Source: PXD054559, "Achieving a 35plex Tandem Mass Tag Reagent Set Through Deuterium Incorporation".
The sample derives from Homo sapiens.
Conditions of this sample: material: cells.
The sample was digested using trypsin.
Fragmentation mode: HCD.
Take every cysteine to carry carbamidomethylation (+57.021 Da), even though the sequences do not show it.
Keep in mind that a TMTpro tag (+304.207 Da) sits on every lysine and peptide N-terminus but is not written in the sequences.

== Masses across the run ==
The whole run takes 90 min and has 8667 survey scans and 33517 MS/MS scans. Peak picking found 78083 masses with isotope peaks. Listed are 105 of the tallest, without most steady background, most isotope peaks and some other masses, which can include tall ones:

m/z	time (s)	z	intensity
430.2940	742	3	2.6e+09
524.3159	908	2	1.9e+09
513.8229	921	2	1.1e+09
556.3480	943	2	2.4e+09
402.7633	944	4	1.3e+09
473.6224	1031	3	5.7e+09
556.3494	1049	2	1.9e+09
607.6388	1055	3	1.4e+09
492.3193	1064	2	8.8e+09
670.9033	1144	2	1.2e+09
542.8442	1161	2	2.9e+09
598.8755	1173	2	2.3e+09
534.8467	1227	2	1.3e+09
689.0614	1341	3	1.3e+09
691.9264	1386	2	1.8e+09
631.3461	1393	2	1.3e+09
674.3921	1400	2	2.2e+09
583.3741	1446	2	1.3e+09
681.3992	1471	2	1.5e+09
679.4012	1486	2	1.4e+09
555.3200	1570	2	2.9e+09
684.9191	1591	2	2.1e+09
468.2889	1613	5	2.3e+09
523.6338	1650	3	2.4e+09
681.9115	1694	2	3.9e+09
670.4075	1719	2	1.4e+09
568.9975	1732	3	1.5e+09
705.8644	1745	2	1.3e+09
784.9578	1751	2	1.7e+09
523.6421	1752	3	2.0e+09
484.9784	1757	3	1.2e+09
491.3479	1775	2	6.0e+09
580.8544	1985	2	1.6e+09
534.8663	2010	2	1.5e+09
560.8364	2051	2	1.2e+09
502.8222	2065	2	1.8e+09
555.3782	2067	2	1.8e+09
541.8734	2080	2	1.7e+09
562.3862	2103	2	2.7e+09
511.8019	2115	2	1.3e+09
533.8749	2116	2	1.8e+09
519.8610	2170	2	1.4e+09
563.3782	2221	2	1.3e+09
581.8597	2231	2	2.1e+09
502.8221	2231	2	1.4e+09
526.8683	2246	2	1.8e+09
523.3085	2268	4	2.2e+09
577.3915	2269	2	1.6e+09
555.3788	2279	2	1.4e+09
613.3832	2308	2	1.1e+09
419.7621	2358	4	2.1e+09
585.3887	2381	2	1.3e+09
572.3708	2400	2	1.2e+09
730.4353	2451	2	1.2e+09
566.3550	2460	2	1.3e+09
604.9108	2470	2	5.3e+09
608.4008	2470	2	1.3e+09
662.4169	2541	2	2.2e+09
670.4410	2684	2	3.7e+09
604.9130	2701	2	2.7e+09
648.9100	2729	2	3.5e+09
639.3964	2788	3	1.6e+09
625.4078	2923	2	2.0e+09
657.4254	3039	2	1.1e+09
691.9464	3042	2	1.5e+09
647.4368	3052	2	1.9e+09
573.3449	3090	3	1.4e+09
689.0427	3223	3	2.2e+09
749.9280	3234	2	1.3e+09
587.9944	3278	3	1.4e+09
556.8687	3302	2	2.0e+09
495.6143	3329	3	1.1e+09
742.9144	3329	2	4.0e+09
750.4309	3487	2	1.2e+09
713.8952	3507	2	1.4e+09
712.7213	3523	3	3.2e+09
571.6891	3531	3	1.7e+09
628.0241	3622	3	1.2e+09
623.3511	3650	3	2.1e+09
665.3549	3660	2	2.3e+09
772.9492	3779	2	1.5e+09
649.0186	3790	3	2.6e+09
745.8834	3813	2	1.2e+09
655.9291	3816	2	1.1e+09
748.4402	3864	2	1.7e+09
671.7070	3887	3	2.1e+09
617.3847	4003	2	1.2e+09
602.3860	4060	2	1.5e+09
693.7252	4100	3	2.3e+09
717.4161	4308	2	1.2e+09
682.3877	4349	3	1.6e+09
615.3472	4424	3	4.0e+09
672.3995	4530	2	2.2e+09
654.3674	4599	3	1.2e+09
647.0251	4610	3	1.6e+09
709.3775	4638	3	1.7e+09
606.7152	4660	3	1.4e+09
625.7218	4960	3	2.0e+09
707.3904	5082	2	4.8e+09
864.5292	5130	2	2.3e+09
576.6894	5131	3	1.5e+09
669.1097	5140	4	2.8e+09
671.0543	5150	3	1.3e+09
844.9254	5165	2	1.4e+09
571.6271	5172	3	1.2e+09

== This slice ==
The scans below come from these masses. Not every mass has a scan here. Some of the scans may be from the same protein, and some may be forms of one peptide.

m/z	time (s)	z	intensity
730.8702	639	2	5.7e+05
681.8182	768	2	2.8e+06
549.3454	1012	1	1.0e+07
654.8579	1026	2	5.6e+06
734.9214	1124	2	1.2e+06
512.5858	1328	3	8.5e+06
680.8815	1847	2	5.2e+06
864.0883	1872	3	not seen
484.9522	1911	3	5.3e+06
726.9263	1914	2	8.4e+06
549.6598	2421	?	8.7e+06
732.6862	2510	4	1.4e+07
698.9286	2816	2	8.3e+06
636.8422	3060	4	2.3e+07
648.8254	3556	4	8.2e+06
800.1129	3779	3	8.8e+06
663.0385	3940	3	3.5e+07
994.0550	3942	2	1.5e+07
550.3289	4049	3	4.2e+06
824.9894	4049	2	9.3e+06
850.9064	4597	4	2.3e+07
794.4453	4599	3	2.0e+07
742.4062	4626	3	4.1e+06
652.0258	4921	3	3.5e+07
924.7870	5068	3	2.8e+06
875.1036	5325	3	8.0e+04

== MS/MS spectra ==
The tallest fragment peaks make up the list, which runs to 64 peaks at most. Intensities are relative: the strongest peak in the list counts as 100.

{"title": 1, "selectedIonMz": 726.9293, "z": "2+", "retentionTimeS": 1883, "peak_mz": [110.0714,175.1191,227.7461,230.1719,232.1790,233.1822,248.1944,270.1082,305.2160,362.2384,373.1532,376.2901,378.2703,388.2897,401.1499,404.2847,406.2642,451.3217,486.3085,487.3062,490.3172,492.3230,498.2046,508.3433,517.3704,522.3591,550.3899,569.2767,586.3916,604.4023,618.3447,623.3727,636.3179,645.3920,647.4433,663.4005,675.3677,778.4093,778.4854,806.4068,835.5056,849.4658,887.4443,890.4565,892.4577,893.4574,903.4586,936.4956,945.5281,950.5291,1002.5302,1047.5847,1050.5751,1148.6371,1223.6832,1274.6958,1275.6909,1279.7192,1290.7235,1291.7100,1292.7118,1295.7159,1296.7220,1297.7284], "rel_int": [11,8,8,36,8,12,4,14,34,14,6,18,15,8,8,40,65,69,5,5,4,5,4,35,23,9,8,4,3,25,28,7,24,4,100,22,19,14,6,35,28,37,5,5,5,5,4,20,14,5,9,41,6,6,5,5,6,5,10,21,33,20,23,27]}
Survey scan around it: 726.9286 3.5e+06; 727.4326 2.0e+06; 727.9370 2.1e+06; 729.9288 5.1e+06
Shortlist: {"TPDGMPVK": "90%"}
From: RNA-binding protein 6 (RBM6, P78332)
Fragment ions: 270.1082 [internal PDG], 305.2160 [cleaved tag], 378.2703 [a1], 401.1499 [internal PDGM], 406.2642 [b1], 451.3217 [y1], 498.2046 [internal PDGMP], 550.3899 [y2], 618.3447 [b3], 647.4433 [y3], 675.3677 [b4], 778.4093 [a5], 778.4854 [y4], 806.4068 [b5], 835.5056 [y5], 903.4586 [b6], 950.5291 [y6], 1002.5302 [b7], 1047.5847 [y7]

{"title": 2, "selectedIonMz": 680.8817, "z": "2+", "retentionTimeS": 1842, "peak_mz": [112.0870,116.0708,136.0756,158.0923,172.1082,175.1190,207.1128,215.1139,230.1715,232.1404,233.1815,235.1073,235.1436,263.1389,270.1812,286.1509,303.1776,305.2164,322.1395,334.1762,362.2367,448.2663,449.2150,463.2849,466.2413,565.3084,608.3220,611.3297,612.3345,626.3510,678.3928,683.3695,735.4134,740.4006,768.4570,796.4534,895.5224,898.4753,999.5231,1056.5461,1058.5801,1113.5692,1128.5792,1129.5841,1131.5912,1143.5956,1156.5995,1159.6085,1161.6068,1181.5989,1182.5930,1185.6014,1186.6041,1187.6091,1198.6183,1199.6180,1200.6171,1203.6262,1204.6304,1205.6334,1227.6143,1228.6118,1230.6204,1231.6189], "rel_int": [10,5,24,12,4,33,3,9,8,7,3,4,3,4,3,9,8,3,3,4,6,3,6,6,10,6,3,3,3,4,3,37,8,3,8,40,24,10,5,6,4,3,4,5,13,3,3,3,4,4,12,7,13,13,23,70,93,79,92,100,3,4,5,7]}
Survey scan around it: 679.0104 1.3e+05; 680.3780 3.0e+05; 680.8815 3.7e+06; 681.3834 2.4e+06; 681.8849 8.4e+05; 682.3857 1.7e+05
Shortlist: {"GTYGIVYAGR": "99%"}
From: Mitogen-activated protein kinase kinase kinase 5 (MAP3K5, Q99683) (or a close relative)
Fragment ions: 112.0870 [R-17 immonium], 136.0756 [Y immonium], 158.0923 [y1-17], 175.1190 [y1], 215.1139 [y2-17], 232.1404 [y2], 270.1812 [internal GIV], 286.1509 [y3-17], 303.1776 [y3], 305.2164 [cleaved tag], 322.1395 [internal TYG], 334.1762 [internal YGI], 362.2367 [b1], 449.2150 [y4-17], 463.2849 [b2], 466.2413 [y4], 565.3084 [y5], 626.3510 [b3], 678.3928 [y6], 683.3695 [b4], 735.4134 [y7], 768.4570 [a5], 796.4534 [b5], 895.5224 [b6], 898.4753 [y8], 999.5231 [y9], 1058.5801 [b7]

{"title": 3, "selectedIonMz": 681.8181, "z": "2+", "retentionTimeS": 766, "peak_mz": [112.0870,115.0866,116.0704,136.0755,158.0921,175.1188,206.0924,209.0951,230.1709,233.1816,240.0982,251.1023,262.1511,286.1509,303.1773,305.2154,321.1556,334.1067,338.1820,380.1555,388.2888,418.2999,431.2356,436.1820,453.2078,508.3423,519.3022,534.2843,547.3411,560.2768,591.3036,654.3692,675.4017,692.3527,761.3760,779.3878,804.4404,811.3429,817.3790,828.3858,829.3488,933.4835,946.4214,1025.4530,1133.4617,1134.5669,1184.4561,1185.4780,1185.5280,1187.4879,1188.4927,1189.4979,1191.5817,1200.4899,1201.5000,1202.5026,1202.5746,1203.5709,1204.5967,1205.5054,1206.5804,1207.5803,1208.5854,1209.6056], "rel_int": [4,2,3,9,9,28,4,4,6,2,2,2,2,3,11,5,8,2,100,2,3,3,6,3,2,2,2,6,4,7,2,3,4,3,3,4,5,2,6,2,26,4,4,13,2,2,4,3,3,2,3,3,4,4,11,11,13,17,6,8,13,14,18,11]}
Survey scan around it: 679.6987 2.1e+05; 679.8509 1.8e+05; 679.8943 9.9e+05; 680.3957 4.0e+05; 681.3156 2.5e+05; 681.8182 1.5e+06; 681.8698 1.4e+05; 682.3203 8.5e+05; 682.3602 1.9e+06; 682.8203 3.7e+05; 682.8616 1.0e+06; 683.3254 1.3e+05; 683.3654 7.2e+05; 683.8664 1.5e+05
Shortlist: {"GGDGTSMDYR": "99%"}
From: RNA-binding protein 6 (RBM6, P78332)
Fragment ions: 112.0870 [R-17 immonium], 136.0755 [Y immonium], 158.0921 [y1-17], 175.1188 [y1], 305.2154 [cleaved tag], 321.1556 [y2-17], 334.1067 [internal SMD], 338.1820 [y2], 436.1820 [y3-17], 453.2078 [y3], 534.2843 [b3], 591.3036 [b4], 692.3527 [b5], 761.3760 [b6-18], 779.3878 [b6], 811.3429 [y7-18], 829.3488 [y7], 1025.4530 [b8]

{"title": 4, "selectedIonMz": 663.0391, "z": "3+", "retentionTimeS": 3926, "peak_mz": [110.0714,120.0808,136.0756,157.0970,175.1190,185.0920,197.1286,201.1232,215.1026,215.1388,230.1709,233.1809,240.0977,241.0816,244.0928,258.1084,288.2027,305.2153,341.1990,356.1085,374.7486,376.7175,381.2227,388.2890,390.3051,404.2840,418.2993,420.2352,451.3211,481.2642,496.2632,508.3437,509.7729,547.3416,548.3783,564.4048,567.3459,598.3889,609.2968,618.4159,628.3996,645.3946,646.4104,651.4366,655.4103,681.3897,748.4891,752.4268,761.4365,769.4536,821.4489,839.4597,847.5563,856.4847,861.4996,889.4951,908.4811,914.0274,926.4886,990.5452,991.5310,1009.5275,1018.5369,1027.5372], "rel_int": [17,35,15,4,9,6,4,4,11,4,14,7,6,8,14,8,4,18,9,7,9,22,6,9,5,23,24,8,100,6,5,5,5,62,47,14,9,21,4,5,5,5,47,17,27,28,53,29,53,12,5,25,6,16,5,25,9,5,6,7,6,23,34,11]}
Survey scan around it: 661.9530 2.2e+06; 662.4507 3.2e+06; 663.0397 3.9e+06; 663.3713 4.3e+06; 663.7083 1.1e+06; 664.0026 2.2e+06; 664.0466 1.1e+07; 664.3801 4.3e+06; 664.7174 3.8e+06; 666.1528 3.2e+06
Shortlist: {"LEVDQELSNGFK": "99%"}
From: Torsin-1A-interacting protein 1 (TOR1AIP1, Q5JTV8)
Fragment ions: 120.0808 [F immonium], 201.1232 [internal LS], 215.1026 [internal VD], 240.0977 [internal QE-18], 244.0928 [internal DQ], 258.1084 [internal QE], 305.2153 [cleaved tag], 376.7175 [y4-17^2], 390.3051 [a1], 418.2993 [b1], 420.2352 [y5-17^2], 451.3211 [y1], 547.3416 [b2], 598.3889 [y2], 618.4159 [a3], 628.3996 [b3-18], 646.4104 [b3], 655.4103 [y3], 752.4268 [y4-17], 761.4365 [b4], 769.4536 [y4], 839.4597 [y5-17], 856.4847 [y5], 861.4996 [a5], 889.4951 [b5], 990.5452 [a6], 1018.5369 [b6]

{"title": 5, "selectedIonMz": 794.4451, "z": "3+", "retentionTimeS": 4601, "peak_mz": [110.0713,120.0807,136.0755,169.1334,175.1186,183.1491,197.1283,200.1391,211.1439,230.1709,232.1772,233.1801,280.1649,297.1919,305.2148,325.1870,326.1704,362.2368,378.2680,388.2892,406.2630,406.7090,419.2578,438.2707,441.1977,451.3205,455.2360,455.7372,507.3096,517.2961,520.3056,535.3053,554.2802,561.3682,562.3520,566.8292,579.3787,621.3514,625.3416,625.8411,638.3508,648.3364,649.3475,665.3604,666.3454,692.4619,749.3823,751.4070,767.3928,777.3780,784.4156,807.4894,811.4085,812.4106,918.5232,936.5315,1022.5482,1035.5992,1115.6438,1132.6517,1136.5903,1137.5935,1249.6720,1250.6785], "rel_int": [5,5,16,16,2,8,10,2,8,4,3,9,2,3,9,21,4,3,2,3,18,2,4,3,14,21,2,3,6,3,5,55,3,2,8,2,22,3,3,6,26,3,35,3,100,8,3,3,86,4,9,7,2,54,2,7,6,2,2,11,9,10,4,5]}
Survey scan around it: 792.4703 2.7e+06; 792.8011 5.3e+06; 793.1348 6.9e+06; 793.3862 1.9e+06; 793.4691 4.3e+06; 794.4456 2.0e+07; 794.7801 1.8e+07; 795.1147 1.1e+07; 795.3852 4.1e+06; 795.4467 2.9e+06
Shortlist: {"NTEYPLNLPVEDIQK": "99%"}
From: MORC family CW-type zinc finger protein 3 (MORC3, Q14149)
Fragment ions: 136.0755 [Y immonium], 305.2148 [cleaved tag], 325.1870 [internal PLN], 326.1704 [internal PVE], 419.2578 [b1], 438.2707 [internal PLNL], 441.1977 [internal PVED], 451.3205 [y1], 520.3056 [b2], 554.2802 [internal PVEDI], 561.3682 [y2-18], 562.3520 [y2-17], 566.8292 [y7^2], 579.3787 [y2], 621.3514 [a3], 649.3475 [b3], 692.4619 [y3], 784.4156 [a4], 807.4894 [y4], 812.4106 [b4], 918.5232 [y5-18], 936.5315 [y5], 1022.5482 [b6], 1035.5992 [y6], 1132.6517 [y7], 1136.5903 [b7], 1137.5935 [b7 iso1], 1249.6720 [b8], 1250.6785 [b8 iso1]

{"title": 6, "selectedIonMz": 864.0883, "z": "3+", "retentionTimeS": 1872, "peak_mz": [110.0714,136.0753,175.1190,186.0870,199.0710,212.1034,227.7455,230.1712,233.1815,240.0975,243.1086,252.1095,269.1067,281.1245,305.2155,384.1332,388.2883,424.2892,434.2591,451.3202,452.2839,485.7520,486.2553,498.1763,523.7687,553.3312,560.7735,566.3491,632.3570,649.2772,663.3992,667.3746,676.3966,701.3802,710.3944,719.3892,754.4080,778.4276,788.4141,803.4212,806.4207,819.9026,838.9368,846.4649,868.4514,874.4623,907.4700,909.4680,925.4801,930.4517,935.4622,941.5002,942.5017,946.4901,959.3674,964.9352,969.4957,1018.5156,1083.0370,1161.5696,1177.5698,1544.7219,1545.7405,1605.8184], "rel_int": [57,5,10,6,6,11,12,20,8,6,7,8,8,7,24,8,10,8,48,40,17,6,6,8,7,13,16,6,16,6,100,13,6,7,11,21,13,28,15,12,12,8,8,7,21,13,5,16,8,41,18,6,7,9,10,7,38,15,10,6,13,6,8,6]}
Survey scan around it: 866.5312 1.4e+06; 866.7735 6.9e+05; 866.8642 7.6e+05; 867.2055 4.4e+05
Shortlist: {"FTNSNTPNSYNHMDPDK": "99%"}
From: Torsin-1A-interacting protein 1 (TOR1AIP1, Q5JTV8)
Fragment ions: 110.0714 [H immonium], 136.0753 [Y immonium], 212.1034 [internal PN], 252.1095 [internal NH], 269.1067 [internal HM], 305.2155 [cleaved tag], 384.1332 [internal HMD], 424.2892 [a1], 451.3202 [y1], 452.2839 [b1], 498.1763 [internal NHMD], 523.7687 [y6^2], 553.3312 [b2], 566.3491 [y2], 663.3992 [y3], 667.3746 [b3], 754.4080 [b4], 778.4276 [y4], 868.4514 [b5], 909.4680 [y5], 941.5002 [a6], 942.5017 [a6 iso1], 969.4957 [b6], 1544.7219 [b11]

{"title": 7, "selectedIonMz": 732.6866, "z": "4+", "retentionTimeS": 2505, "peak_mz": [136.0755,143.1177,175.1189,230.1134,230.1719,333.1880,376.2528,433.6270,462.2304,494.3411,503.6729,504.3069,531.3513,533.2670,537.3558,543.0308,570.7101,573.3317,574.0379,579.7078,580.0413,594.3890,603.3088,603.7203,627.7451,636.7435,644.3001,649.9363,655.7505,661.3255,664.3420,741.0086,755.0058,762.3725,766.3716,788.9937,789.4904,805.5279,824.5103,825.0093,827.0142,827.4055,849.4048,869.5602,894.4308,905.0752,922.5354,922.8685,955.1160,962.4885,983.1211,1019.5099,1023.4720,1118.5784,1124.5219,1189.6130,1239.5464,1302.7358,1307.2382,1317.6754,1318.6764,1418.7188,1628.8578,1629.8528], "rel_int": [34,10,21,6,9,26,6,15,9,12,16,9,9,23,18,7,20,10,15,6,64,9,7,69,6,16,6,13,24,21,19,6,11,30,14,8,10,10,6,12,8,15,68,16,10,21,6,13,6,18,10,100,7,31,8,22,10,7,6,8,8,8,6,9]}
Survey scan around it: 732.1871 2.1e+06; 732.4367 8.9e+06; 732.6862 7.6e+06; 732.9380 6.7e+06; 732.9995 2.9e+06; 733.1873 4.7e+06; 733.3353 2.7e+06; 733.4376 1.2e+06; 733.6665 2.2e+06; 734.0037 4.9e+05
Shortlist: {"KKEPLTQAVGLSTQAEGTR isolated at M+1": "99%"}
From: Nucleoporin NUP188 (NUP188, Q5SRE5)
Fragment ions: 175.1189 [y1], 230.1134 [internal TQ], 333.1880 [y3], 433.6270 [b3^3], 462.2304 [y4], 503.6729 [b5^3], 533.2670 [y5], 537.3558 [b6^3], 580.0413 [b7^3], 603.7203 [b8^3], 636.7435 [b9^3], 644.3001 [y6-17], 649.9363 [b3^2], 655.7505 [b10^3], 661.3255 [y6], 755.0058 [b5^2], 762.3725 [y7], 805.5279 [b6^2], 849.4048 [y8], 869.5602 [b7^2], 905.0752 [b8^2], 962.4885 [y9], 983.1211 [b10^2], 1019.5099 [y10], 1118.5784 [y11], 1189.6130 [y12], 1317.6754 [y13], 1318.6764 [y13 iso1], 1418.7188 [y14], 1628.8578 [y16], 1629.8528 [y16 iso1]

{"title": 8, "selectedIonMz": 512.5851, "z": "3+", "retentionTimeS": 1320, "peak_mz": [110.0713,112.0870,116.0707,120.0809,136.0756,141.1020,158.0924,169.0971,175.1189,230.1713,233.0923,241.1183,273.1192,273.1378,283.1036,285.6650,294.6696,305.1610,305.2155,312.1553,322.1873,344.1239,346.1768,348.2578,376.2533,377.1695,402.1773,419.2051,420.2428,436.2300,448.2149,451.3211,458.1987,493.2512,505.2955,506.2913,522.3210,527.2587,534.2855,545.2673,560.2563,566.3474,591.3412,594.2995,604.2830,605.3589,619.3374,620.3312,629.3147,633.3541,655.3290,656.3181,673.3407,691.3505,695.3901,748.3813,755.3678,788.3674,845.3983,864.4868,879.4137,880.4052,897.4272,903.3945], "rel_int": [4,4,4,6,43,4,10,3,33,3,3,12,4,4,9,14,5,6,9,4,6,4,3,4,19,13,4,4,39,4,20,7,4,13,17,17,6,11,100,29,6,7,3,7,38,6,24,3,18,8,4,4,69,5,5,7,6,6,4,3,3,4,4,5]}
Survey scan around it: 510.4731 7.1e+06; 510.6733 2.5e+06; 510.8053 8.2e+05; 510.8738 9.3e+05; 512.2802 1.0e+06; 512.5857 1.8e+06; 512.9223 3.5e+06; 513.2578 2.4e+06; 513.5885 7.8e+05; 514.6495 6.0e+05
Shortlist: {"DNVDDPT(-h2o)GNFR": "40%", "DNVDD(-h2o)PTGNFR": "35%"}
From: Vesicular integral-membrane protein VIP36 (LMAN2, Q12907), if the peptide is right
Fragment ions for the first candidate: 112.0870 [R-17 immonium], 120.0809 [F immonium], 158.0924 [y1-17], 175.1189 [y1], 305.1610 [y2-17], 305.2155 [cleaved tag], 322.1873 [y2], 402.1773 [internal T(-h2o)GNF], 419.2051 [y3-17], 420.2428 [b1], 436.2300 [y3], 493.2512 [y4], 506.2913 [a2], 534.2855 [b2], 605.3589 [a3], 633.3541 [b3], 655.3290 [y6-18], 656.3181 [y6-17], 673.3407 [y6], 748.3813 [b4], 788.3674 [y7], 845.3983 [b5-18], 903.3945 [y8]

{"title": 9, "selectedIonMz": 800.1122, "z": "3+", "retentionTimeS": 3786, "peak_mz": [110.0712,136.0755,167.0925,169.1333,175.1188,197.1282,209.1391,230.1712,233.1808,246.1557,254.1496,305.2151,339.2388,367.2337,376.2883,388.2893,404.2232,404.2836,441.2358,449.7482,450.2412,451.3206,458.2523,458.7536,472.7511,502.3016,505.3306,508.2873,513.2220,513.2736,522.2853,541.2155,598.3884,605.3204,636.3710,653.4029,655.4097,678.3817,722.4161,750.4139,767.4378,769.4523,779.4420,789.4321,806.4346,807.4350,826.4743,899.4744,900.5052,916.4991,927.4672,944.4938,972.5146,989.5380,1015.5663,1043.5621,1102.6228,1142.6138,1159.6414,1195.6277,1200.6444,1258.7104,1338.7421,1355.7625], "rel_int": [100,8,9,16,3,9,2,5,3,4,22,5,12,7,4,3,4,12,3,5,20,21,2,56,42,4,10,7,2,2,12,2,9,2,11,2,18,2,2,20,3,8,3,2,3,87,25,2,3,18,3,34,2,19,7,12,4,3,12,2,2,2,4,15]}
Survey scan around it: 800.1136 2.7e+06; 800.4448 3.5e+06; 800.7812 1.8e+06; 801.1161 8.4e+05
Shortlist: {"VTMNGHVPVGLYGNGFK": "99%"}
From: MORC family CW-type zinc finger protein 3 (MORC3, Q14149)
Fragment ions: 110.0712 [H immonium], 136.0755 [Y immonium], 169.1333 [internal VP-28], 197.1282 [internal VP], 254.1496 [internal PVG], 305.2151 [cleaved tag], 367.2337 [internal PVGL], 376.2883 [a1], 404.2836 [b1], 451.3206 [y1], 472.7511 [b6^2], 505.3306 [b2], 522.2853 [b7^2], 598.3884 [y2], 636.3710 [b3], 655.4097 [y3], 678.3817 [y10^2], 722.4161 [a4], 750.4139 [b4], 769.4523 [y4], 779.4420 [a5], 789.4321 [b5-18], 806.4346 [b13-18^2], 807.4350 [b5], 826.4743 [y5], 916.4991 [a6], 927.4672 [b6-17], 944.4938 [b6], 972.5146 [y6-17], 989.5380 [y6], 1015.5663 [a7], 1043.5621 [b7], 1102.6228 [y7], 1142.6138 [y8-17], 1159.6414 [y8], 1258.7104 [y9], 1338.7421 [y10-17], 1355.7625 [y10]

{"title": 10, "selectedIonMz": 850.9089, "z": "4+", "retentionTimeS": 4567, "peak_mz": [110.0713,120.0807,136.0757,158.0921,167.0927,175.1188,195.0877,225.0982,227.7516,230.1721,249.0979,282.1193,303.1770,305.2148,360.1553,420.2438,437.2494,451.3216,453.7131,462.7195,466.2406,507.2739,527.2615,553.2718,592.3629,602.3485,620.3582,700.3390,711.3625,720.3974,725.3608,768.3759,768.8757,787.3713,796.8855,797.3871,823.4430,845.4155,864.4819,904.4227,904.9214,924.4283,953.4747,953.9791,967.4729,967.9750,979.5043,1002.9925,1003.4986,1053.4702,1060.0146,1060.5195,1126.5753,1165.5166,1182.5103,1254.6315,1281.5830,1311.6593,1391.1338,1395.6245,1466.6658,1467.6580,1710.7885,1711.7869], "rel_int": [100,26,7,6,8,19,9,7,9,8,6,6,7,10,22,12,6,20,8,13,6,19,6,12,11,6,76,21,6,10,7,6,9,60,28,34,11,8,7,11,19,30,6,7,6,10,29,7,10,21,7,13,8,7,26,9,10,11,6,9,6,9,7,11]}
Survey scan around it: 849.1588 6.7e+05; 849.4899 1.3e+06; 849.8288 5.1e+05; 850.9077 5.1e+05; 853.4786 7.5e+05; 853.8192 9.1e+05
Shortlist: {"DSLPFDFQGHSGPPFANVEEHSFSYGAR isolated at M+1": "90%"}
From: RNA-binding protein 6 (RBM6, P78332)
Fragment ions: 110.0713 [H immonium], 120.0807 [F immonium], 136.0757 [Y immonium], 158.0921 [y1-17], 167.0927 [internal GH-28], 175.1188 [y1], 195.0877 [internal GH], 225.0982 [internal HS], 282.1193 [internal GHS], 303.1770 [y3], 305.2148 [cleaved tag], 360.1553 [internal PFD], 420.2438 [b1], 453.7131 [y8-18^2], 462.7195 [y8^2], 466.2406 [y4], 507.2739 [b2], 527.2615 [internal PPFAN], 553.2718 [y5], 592.3629 [a3], 602.3485 [b3-18], 620.3582 [b3], 700.3390 [y6], 768.3759 [b11^2], 768.8757 [b11^2 iso1], 787.3713 [y7], 796.8855 [b12^2], 797.3871 [b12^2 iso1], 845.4155 [b13^2], 864.4819 [b5], 904.4227 [y16^2], 904.9214 [y16^2 iso1], 924.4283 [y8], 967.4729 [b15^2], 967.9750 [b15^2 iso1], 979.5043 [b6], 1002.9925 [b16^2], 1003.4986 [b16^2 iso1], 1053.4702 [y9], 1060.0146 [b17^2], 1060.5195 [b17^2 iso1], 1126.5753 [b7], 1182.5103 [y10], 1254.6315 [b8], 1281.5830 [y11], 1311.6593 [b9], 1395.6245 [y12], 1466.6658 [y13], 1467.6580 [y13 iso1], 1710.7885 [y15], 1711.7869 [y15 iso1]

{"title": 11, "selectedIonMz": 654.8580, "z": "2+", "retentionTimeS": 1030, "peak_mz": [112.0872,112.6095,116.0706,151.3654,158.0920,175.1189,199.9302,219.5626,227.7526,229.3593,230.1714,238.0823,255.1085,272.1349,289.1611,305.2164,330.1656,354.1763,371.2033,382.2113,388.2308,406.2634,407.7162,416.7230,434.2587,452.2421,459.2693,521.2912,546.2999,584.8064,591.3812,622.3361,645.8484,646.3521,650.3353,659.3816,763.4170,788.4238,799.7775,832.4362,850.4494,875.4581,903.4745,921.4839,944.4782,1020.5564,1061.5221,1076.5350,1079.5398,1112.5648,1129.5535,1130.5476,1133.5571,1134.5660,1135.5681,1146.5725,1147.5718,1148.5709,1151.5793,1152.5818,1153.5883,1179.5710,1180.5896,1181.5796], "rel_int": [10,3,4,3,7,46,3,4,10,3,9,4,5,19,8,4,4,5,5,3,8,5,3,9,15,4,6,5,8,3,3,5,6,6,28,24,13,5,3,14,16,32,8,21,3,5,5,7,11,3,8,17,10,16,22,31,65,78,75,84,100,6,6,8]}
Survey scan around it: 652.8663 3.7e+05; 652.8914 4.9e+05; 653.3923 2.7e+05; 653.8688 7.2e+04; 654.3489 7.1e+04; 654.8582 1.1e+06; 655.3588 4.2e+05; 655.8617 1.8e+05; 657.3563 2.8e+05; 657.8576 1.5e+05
Shortlist: {"ESELSAVNR": "99%"}
From: Rho GTPase-activating protein 21 (ARHGAP21, Q5T5U3)
Fragment ions: 112.0872 [R-17 immonium], 158.0920 [y1-17], 175.1189 [y1], 272.1349 [y2-17], 289.1611 [y2], 305.2164 [cleaved tag], 330.1656 [internal SEL], 371.2033 [y3-17], 388.2308 [y3], 406.2634 [a1], 434.2587 [b1], 459.2693 [y4], 521.2912 [b2], 546.2999 [y5], 622.3361 [a3], 645.8484 [precursor-18^2], 646.3521 [precursor-17^2], 650.3353 [b3], 659.3816 [y6], 763.4170 [b4], 788.4238 [y7], 832.4362 [b5-18], 850.4494 [b5], 875.4581 [y8], 903.4745 [b6-18], 921.4839 [b6], 1020.5564 [b7]

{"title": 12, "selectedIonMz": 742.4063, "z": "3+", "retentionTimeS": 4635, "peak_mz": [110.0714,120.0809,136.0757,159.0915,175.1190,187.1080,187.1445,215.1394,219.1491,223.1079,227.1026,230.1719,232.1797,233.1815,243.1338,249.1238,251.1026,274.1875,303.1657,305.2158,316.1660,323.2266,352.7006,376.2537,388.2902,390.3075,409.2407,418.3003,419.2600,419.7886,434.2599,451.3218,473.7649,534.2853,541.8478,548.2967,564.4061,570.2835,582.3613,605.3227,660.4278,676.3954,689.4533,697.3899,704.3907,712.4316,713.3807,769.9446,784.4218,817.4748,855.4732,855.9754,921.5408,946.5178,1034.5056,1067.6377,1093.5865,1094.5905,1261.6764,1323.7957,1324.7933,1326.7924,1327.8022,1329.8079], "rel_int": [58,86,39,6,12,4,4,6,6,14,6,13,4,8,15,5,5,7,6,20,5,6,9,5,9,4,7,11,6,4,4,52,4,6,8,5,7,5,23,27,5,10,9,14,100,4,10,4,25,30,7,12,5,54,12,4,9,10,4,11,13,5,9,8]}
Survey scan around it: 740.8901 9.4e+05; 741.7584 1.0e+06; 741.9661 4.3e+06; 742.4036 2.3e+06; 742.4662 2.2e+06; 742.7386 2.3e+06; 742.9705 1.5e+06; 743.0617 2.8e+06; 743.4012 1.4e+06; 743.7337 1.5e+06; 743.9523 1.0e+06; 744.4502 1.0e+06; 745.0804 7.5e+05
Shortlist: {"NDAVILPSCVEAEAK isolated at M+1": "55%"}
From: MORC family CW-type zinc finger protein 3 (MORC3, Q14149), if the peptide is right
Fragment ions: 305.2158 [cleaved tag], 419.2600 [b1], 451.3218 [y1], 534.2853 [b2], 605.3227 [b3], 676.3954 [a4], 704.3907 [b4], 817.4748 [b5]

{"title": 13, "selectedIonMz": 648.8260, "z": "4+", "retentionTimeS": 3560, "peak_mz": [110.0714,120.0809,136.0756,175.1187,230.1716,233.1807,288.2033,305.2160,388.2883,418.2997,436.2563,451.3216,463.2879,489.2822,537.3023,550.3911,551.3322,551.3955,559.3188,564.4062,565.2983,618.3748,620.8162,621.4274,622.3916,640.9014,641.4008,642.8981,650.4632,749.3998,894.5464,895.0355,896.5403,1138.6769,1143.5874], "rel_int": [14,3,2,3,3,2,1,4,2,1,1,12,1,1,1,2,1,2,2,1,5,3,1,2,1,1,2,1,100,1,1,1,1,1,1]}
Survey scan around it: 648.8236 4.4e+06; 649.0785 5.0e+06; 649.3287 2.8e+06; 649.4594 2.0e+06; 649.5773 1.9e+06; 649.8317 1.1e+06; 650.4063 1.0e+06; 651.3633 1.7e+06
Shortlist: {"TGPMGHTYGFIDLDSHAEALR": "60%"}
From: RNA-binding protein 6 (RBM6, P78332), if the peptide is right
Fragment ions: 110.0714 [H immonium], 120.0809 [F immonium], 136.0756 [Y immonium], 175.1187 [y1], 288.2033 [y2], 305.2160 [cleaved tag], 463.2879 [b2], 559.3188 [y5]

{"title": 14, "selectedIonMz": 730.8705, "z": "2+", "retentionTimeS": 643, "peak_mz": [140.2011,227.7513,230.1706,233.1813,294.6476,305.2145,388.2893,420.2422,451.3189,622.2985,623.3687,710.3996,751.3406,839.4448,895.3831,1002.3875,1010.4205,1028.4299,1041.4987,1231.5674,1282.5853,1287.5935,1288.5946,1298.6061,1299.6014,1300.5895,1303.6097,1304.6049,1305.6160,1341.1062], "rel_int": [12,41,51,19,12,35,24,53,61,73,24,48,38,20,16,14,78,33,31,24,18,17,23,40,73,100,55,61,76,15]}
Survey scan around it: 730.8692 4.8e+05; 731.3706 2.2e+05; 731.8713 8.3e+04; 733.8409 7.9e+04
Shortlist: {"DSDESGDK": "99%"}
From: Torsin-1A-interacting protein 1 (TOR1AIP1, Q5JTV8)
Fragment ions: 305.2145 [cleaved tag], 420.2422 [b1], 451.3189 [y1], 622.2985 [b3], 623.3687 [y3], 710.3996 [y4], 751.3406 [b4], 839.4448 [y5], 1010.4205 [b7], 1041.4987 [y7]

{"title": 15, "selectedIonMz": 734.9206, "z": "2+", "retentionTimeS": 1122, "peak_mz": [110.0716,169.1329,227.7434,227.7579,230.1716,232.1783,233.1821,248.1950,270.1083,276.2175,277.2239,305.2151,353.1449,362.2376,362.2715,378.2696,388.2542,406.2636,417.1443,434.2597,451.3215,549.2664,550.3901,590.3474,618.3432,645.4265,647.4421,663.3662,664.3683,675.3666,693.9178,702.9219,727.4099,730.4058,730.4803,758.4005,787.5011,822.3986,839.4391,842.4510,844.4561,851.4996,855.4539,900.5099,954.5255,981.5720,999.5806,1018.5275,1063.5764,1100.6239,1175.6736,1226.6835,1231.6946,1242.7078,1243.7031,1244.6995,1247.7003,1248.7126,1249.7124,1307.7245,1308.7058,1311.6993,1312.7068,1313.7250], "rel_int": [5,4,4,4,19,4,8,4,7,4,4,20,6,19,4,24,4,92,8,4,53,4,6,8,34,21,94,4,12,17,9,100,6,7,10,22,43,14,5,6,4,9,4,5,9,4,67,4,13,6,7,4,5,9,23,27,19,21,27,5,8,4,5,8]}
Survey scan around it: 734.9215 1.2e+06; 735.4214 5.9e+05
Compared with scan 1, the neutral mass is about 15.98 Da heavier. Recurring here: scan 1's b1, b3, b4, y1, y2 and y3. Moved by the same mass: scan 1's b5 to 822.3986, b7 to 1018.5275, y5 to 851.4996, y7 to 1063.5764.
Shortlist: {"TPDGM(ox)PVK": "99%"}
From: RNA-binding protein 6 (RBM6, P78332)
Fragment ions: 270.1083 [internal PDG], 305.2151 [cleaved tag], 378.2696 [a1], 406.2636 [b1], 417.1443 [internal PDGM(ox)], 451.3215 [y1], 550.3901 [y2], 590.3474 [a3], 618.3432 [b3], 647.4421 [y3], 675.3666 [b4], 702.9219 [precursor-64^2], 730.4803 [y4-64], 758.4005 [b5-64], 787.5011 [y5-64], 822.3986 [b5], 851.4996 [y5], 855.4539 [b6-64], 954.5255 [b7-64], 999.5806 [y7-64], 1018.5275 [b7], 1063.5764 [y7]

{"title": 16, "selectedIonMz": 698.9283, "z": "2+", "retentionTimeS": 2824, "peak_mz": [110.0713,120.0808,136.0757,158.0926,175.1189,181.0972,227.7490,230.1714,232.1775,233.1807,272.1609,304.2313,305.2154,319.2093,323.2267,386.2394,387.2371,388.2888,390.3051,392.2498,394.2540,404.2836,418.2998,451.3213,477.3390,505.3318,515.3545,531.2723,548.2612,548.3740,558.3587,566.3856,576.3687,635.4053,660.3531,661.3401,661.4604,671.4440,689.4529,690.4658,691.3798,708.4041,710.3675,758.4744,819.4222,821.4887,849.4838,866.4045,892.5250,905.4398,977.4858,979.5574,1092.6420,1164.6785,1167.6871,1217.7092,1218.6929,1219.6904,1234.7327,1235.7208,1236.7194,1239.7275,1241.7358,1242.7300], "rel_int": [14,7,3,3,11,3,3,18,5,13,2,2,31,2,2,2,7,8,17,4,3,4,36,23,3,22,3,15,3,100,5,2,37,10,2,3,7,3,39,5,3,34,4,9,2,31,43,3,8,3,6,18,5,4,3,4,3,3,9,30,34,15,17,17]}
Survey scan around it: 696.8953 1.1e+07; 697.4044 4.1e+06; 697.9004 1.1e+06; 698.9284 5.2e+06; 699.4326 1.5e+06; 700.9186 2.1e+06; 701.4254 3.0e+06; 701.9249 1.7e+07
Shortlist: {"LSALCPK": "99%"}
From: MORC family CW-type zinc finger protein 3 (MORC3, Q14149)
Fragment ions: 272.1609 [internal SAL], 305.2154 [cleaved tag], 390.3051 [a1], 418.2998 [b1], 451.3213 [y1], 477.3390 [a2], 505.3318 [b2], 548.3740 [y2], 558.3587 [b3-18], 576.3687 [b3], 661.4604 [a4], 671.4440 [b4-18], 689.4529 [b4], 691.3798 [y3-17], 708.4041 [y3], 821.4887 [y4], 849.4838 [b5], 892.5250 [y5], 979.5574 [y6]

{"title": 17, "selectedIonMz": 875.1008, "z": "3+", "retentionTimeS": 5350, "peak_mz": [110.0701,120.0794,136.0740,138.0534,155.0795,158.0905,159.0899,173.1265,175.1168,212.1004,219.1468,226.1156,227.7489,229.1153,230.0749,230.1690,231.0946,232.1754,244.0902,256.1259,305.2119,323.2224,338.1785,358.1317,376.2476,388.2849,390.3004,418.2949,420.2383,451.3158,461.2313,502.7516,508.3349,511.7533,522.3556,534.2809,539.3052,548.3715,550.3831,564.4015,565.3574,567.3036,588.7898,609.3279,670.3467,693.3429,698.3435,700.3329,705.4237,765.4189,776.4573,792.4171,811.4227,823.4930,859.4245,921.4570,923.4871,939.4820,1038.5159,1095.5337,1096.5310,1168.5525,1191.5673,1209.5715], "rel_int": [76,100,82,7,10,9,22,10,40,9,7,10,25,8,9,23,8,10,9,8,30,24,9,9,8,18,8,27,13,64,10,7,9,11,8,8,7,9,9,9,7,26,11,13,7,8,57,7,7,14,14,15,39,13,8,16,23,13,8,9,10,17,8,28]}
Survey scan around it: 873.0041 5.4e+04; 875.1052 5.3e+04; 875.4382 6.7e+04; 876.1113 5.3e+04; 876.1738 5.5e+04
Shortlist: {"DFMIQGGDFVNGDGTGVASIYR": "99%"}
From: Peptidyl-prolyl cis-trans isomerase H (PPIH, O43447)
Fragment ions: 120.0794 [F immonium], 136.0740 [Y immonium], 158.0905 [y1-17], 175.1168 [y1], 230.0749 [internal GGD], 305.2119 [cleaved tag], 338.1785 [y2], 358.1317 [internal QGGD], 420.2383 [b1], 539.3052 [a2], 567.3036 [b2], 609.3279 [y5], 670.3467 [a3], 698.3435 [b3], 765.4189 [y7], 811.4227 [b4], 923.4871 [y9], 939.4820 [b5], 1038.5159 [y10], 1095.5337 [y11], 1096.5310 [y11 iso1], 1168.5525 [b8], 1191.5673 [y12-18], 1209.5715 [y12]

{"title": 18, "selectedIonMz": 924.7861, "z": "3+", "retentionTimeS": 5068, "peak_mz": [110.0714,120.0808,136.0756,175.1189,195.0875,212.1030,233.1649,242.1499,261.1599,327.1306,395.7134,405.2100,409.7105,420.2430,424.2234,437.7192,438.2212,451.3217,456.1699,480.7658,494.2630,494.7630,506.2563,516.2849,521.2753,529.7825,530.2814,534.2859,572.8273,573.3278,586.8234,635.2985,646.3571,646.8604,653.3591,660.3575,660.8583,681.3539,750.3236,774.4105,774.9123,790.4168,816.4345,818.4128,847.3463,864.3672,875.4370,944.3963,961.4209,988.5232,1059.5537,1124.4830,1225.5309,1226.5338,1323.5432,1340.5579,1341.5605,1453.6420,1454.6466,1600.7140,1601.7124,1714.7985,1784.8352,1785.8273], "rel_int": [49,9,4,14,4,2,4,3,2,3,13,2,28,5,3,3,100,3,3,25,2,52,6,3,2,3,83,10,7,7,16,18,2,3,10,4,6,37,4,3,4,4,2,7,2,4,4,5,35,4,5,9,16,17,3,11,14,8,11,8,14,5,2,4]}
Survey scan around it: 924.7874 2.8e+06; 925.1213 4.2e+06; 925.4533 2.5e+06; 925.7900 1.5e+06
Shortlist: {"DNFHGLAIFLDTYPNDETTER": "99%"}
From: Vesicular integral-membrane protein VIP36 (LMAN2, Q12907)
Fragment ions: 110.0714 [H immonium], 120.0808 [F immonium], 136.0756 [Y immonium], 175.1189 [y1], 195.0875 [internal HG], 212.1030 [internal PN], 233.1649 [internal IF-28], 242.1499 [internal GLA], 261.1599 [internal IF], 327.1306 [internal PND], 405.2100 [y3], 409.7105 [b4^2], 420.2430 [b1], 438.2212 [b5^2], 456.1699 [internal PNDE], 494.7630 [b6^2], 506.2563 [y4], 521.2753 [b7-18^2], 530.2814 [b7^2], 534.2859 [b2], 586.8234 [b8^2], 635.2985 [y5], 653.3591 [a3], 660.3575 [b9^2], 660.8583 [b9^2 iso1], 681.3539 [b3], 750.3236 [y6], 774.4105 [b11^2], 774.9123 [b11^2 iso1], 790.4168 [a4], 816.4345 [b12-17^2], 818.4128 [b4], 847.3463 [y7-17], 864.3672 [y7], 875.4370 [b5], 944.3963 [y8-17], 961.4209 [y8], 988.5232 [b6], 1059.5537 [b7], 1124.4830 [y9], 1225.5309 [y10], 1226.5338 [y10 iso1], 1323.5432 [y11-17], 1340.5579 [y11], 1341.5605 [y11 iso1], 1453.6420 [y12], 1454.6466 [y12 iso1], 1600.7140 [y13], 1601.7124 [y13 iso1], 1784.8352 [y15], 1785.8273 [y15 iso1]

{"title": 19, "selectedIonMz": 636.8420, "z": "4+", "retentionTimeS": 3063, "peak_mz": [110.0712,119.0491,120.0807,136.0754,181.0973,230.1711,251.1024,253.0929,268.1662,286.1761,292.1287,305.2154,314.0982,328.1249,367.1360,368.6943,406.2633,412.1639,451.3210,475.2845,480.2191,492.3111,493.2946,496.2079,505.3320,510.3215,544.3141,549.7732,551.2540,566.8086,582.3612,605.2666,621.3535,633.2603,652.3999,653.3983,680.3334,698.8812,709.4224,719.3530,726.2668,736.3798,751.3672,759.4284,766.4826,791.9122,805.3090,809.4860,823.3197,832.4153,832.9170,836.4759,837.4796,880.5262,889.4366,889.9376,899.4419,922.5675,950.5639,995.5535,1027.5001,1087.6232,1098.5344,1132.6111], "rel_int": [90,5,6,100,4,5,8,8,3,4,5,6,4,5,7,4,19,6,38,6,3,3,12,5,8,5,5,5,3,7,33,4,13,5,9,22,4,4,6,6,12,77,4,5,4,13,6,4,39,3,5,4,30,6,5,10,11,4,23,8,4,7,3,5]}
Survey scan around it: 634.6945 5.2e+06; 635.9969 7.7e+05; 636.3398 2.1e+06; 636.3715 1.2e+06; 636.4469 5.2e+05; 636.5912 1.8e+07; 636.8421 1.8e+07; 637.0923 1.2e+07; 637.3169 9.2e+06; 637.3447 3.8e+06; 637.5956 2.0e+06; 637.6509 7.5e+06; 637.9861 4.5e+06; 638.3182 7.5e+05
Shortlist: {"TSQDYQALTVHDNLAMK isolated at M+1": "99%"}
From: Condensin complex subunit 3 (NCAPG, Q9BPX3)
Fragment ions: 110.0712 [H immonium], 136.0754 [Y immonium], 253.0929 [internal HD], 268.1662 [internal ALT-18], 286.1761 [internal ALT], 292.1287 [internal YQ], 305.2154 [cleaved tag], 367.1360 [internal HDN], 406.2633 [b1], 451.3210 [y1], 475.2845 [b2-18], 480.2191 [internal HDNL], 493.2946 [b2], 566.8086 [y7^2], 582.3612 [y2], 621.3535 [b3], 653.3983 [y3], 719.3530 [b4-17], 736.3798 [b4], 766.4826 [y4], 832.4153 [b12^2], 832.9170 [b12^2 iso1], 880.5262 [y5], 889.4366 [b13^2], 889.9376 [b13^2 iso1], 899.4419 [b5], 995.5535 [y6], 1027.5001 [b6], 1098.5344 [b7], 1132.6111 [y7]

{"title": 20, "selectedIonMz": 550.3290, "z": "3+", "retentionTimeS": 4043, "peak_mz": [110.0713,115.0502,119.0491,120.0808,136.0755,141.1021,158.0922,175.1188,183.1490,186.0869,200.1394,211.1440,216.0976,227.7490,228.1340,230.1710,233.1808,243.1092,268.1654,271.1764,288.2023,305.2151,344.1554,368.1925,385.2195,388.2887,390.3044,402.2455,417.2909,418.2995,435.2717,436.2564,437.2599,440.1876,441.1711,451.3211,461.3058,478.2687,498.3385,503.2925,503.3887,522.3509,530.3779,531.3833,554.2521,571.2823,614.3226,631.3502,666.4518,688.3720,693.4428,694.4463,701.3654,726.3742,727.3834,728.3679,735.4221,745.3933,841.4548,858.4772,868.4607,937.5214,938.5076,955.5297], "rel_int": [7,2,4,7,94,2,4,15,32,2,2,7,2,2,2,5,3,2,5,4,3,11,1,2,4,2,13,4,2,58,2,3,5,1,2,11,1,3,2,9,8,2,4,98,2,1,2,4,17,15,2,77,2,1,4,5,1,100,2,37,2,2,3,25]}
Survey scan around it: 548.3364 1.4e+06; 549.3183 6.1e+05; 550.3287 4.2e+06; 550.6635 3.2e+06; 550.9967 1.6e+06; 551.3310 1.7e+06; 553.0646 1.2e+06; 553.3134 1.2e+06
Shortlist: {"LLYPLGGQTNLR": "99%"}
From: Nucleoporin NUP188 (NUP188, Q5SRE5)
Fragment ions: 115.0502 [internal GG], 136.0755 [Y immonium], 158.0922 [y1-17], 175.1188 [y1], 183.1490 [internal PL-28], 186.0869 [internal GQ], 200.1394 [internal NL-28], 211.1440 [internal PL], 216.0976 [internal TN], 228.1340 [internal NL], 243.1092 [internal GGQ], 268.1654 [internal PLG], 271.1764 [y2-17], 288.2023 [y2], 305.2151 [cleaved tag], 344.1554 [internal QTN], 385.2195 [y3-17], 390.3044 [a1], 402.2455 [y3], 418.2995 [b1], 478.2687 [y9^2], 503.2925 [y4], 503.3887 [a2], 531.3833 [b2], 614.3226 [y5-17], 631.3502 [y5], 666.4518 [a3], 688.3720 [y6], 694.4463 [b3], 727.3834 [y7-18], 728.3679 [y7-17], 745.3933 [y7], 841.4548 [y8-17], 858.4772 [y8], 937.5214 [y9-18], 938.5076 [y9-17], 955.5297 [y9]

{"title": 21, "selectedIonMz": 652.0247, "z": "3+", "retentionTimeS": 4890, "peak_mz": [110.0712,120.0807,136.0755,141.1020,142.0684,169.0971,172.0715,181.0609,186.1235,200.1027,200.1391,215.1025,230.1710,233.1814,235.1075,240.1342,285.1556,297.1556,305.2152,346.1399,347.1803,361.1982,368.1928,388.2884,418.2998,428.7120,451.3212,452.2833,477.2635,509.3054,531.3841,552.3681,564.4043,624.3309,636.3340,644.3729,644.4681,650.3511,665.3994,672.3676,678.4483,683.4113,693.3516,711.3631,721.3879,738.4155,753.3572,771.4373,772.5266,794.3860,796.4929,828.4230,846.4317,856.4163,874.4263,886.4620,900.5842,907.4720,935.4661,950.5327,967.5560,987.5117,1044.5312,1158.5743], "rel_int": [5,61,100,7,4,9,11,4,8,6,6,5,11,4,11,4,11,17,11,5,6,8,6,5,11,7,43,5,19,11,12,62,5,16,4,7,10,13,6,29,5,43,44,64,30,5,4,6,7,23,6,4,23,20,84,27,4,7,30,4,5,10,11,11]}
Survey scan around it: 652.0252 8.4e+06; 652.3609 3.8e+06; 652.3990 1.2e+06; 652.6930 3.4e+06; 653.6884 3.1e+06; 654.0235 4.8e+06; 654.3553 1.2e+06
Shortlist: {"GDFSYIGNLMTK": "99%"}
From: Condensin complex subunit 3 (NCAPG, Q9BPX3)
Fragment ions: 120.0807 [F immonium], 136.0755 [Y immonium], 172.0715 [internal GN], 235.1075 [internal FS], 285.1556 [internal IGN], 305.2152 [cleaved tag], 451.3212 [y1], 477.2635 [b2], 552.3681 [y2], 624.3309 [b3], 665.3994 [y3-18], 683.4113 [y3], 693.3516 [b4-18], 711.3631 [b4], 796.4929 [y4], 846.4317 [a5], 856.4163 [b5-18], 874.4263 [b5], 950.5327 [y6-17], 967.5560 [y6], 987.5117 [b6], 1044.5312 [b7], 1158.5743 [b8]
Probably mixed in: LLIQAGYDVNIK (3+, m/z 652.40): 531.3841 [b2], 564.4043 [y2], 644.4681 [b3], 678.4483 [y3], 772.5266 [b4], 900.5842 [b6]

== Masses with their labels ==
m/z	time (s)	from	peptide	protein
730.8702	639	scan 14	DSDESGDK	TOR1AIP1
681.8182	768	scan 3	GGDGTSMDYR	RBM6
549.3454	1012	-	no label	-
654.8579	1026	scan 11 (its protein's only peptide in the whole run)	ESELSAVNR	ARHGAP21 (rests on one peptide)
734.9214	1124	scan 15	TPDGM(ox)PVK	RBM6
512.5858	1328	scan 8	DNVDDPT(-h2o)GNFR (only a guess)	LMAN2, if the peptide is right
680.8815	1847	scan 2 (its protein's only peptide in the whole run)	GTYGIVYAGR	MAP3K5 (or a close relative) (rests on one peptide)
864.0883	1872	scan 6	FTNSNTPNSYNHMDPDK	TOR1AIP1
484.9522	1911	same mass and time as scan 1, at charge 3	TPDGMPVK	RBM6
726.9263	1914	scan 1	TPDGMPVK	RBM6
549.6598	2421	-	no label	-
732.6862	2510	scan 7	KKEPLTQAVGLSTQAEGTR isolated at M+1	NUP188
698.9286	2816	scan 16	LSALCPK	MORC3
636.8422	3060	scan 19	TSQDYQALTVHDNLAMK isolated at M+1	NCAPG
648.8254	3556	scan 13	TGPMGHTYGFIDLDSHAEALR (uncertain)	RBM6, if the peptide is right
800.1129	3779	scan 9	VTMNGHVPVGLYGNGFK	MORC3
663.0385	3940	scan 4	LEVDQELSNGFK	TOR1AIP1
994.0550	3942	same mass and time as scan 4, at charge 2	LEVDQELSNGFK	TOR1AIP1
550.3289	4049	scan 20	LLYPLGGQTNLR	NUP188
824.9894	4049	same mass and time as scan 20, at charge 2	LLYPLGGQTNLR	NUP188
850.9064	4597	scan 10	DSLPFDFQGHSGPPFANVEEHSFSYGAR isolated at M+1	RBM6
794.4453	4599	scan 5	NTEYPLNLPVEDIQK	MORC3
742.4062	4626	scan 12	NDAVILPSCVEAEAK isolated at M+1 (uncertain)	MORC3, if the peptide is right
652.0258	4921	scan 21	GDFSYIGNLMTK	NCAPG
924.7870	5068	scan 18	DNFHGLAIFLDTYPNDETTER	LMAN2
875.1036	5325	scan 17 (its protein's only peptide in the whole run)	DFMIQGGDFVNGDGTGVASIYR	PPIH (rests on one peptide)

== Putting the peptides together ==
- Scans 1, 3, 10 and 15: 3 peptides of RNA-binding protein 6 (RBM6, P78332). These scans cover residues 51-78, 137-146 and 478-485 of its 1123 residues. Scan 13 may belong here too.
- Scans 4, 6 and 14: 3 peptides of Torsin-1A-interacting protein 1 (TOR1AIP1, Q5JTV8). These scans cover residues 241-248, 459-470 and 540-556 of its 583 residues.
- Scans 5, 9 and 16: 3 peptides of MORC family CW-type zinc finger protein 3 (MORC3, Q14149). These scans cover residues 11-17, 89-105 and 390-404 of its 939 residues. Scan 12 may belong here too.
- Scans 7 and 20: 2 peptides of Nucleoporin NUP188 (NUP188, Q5SRE5). These scans cover residues 501-512 and 1627-1645 of its 1749 residues.
- Scans 19 and 21: 2 peptides of Condensin complex subunit 3 (NCAPG, Q9BPX3). These scans cover residues 387-398 and 817-833 of its 1015 residues.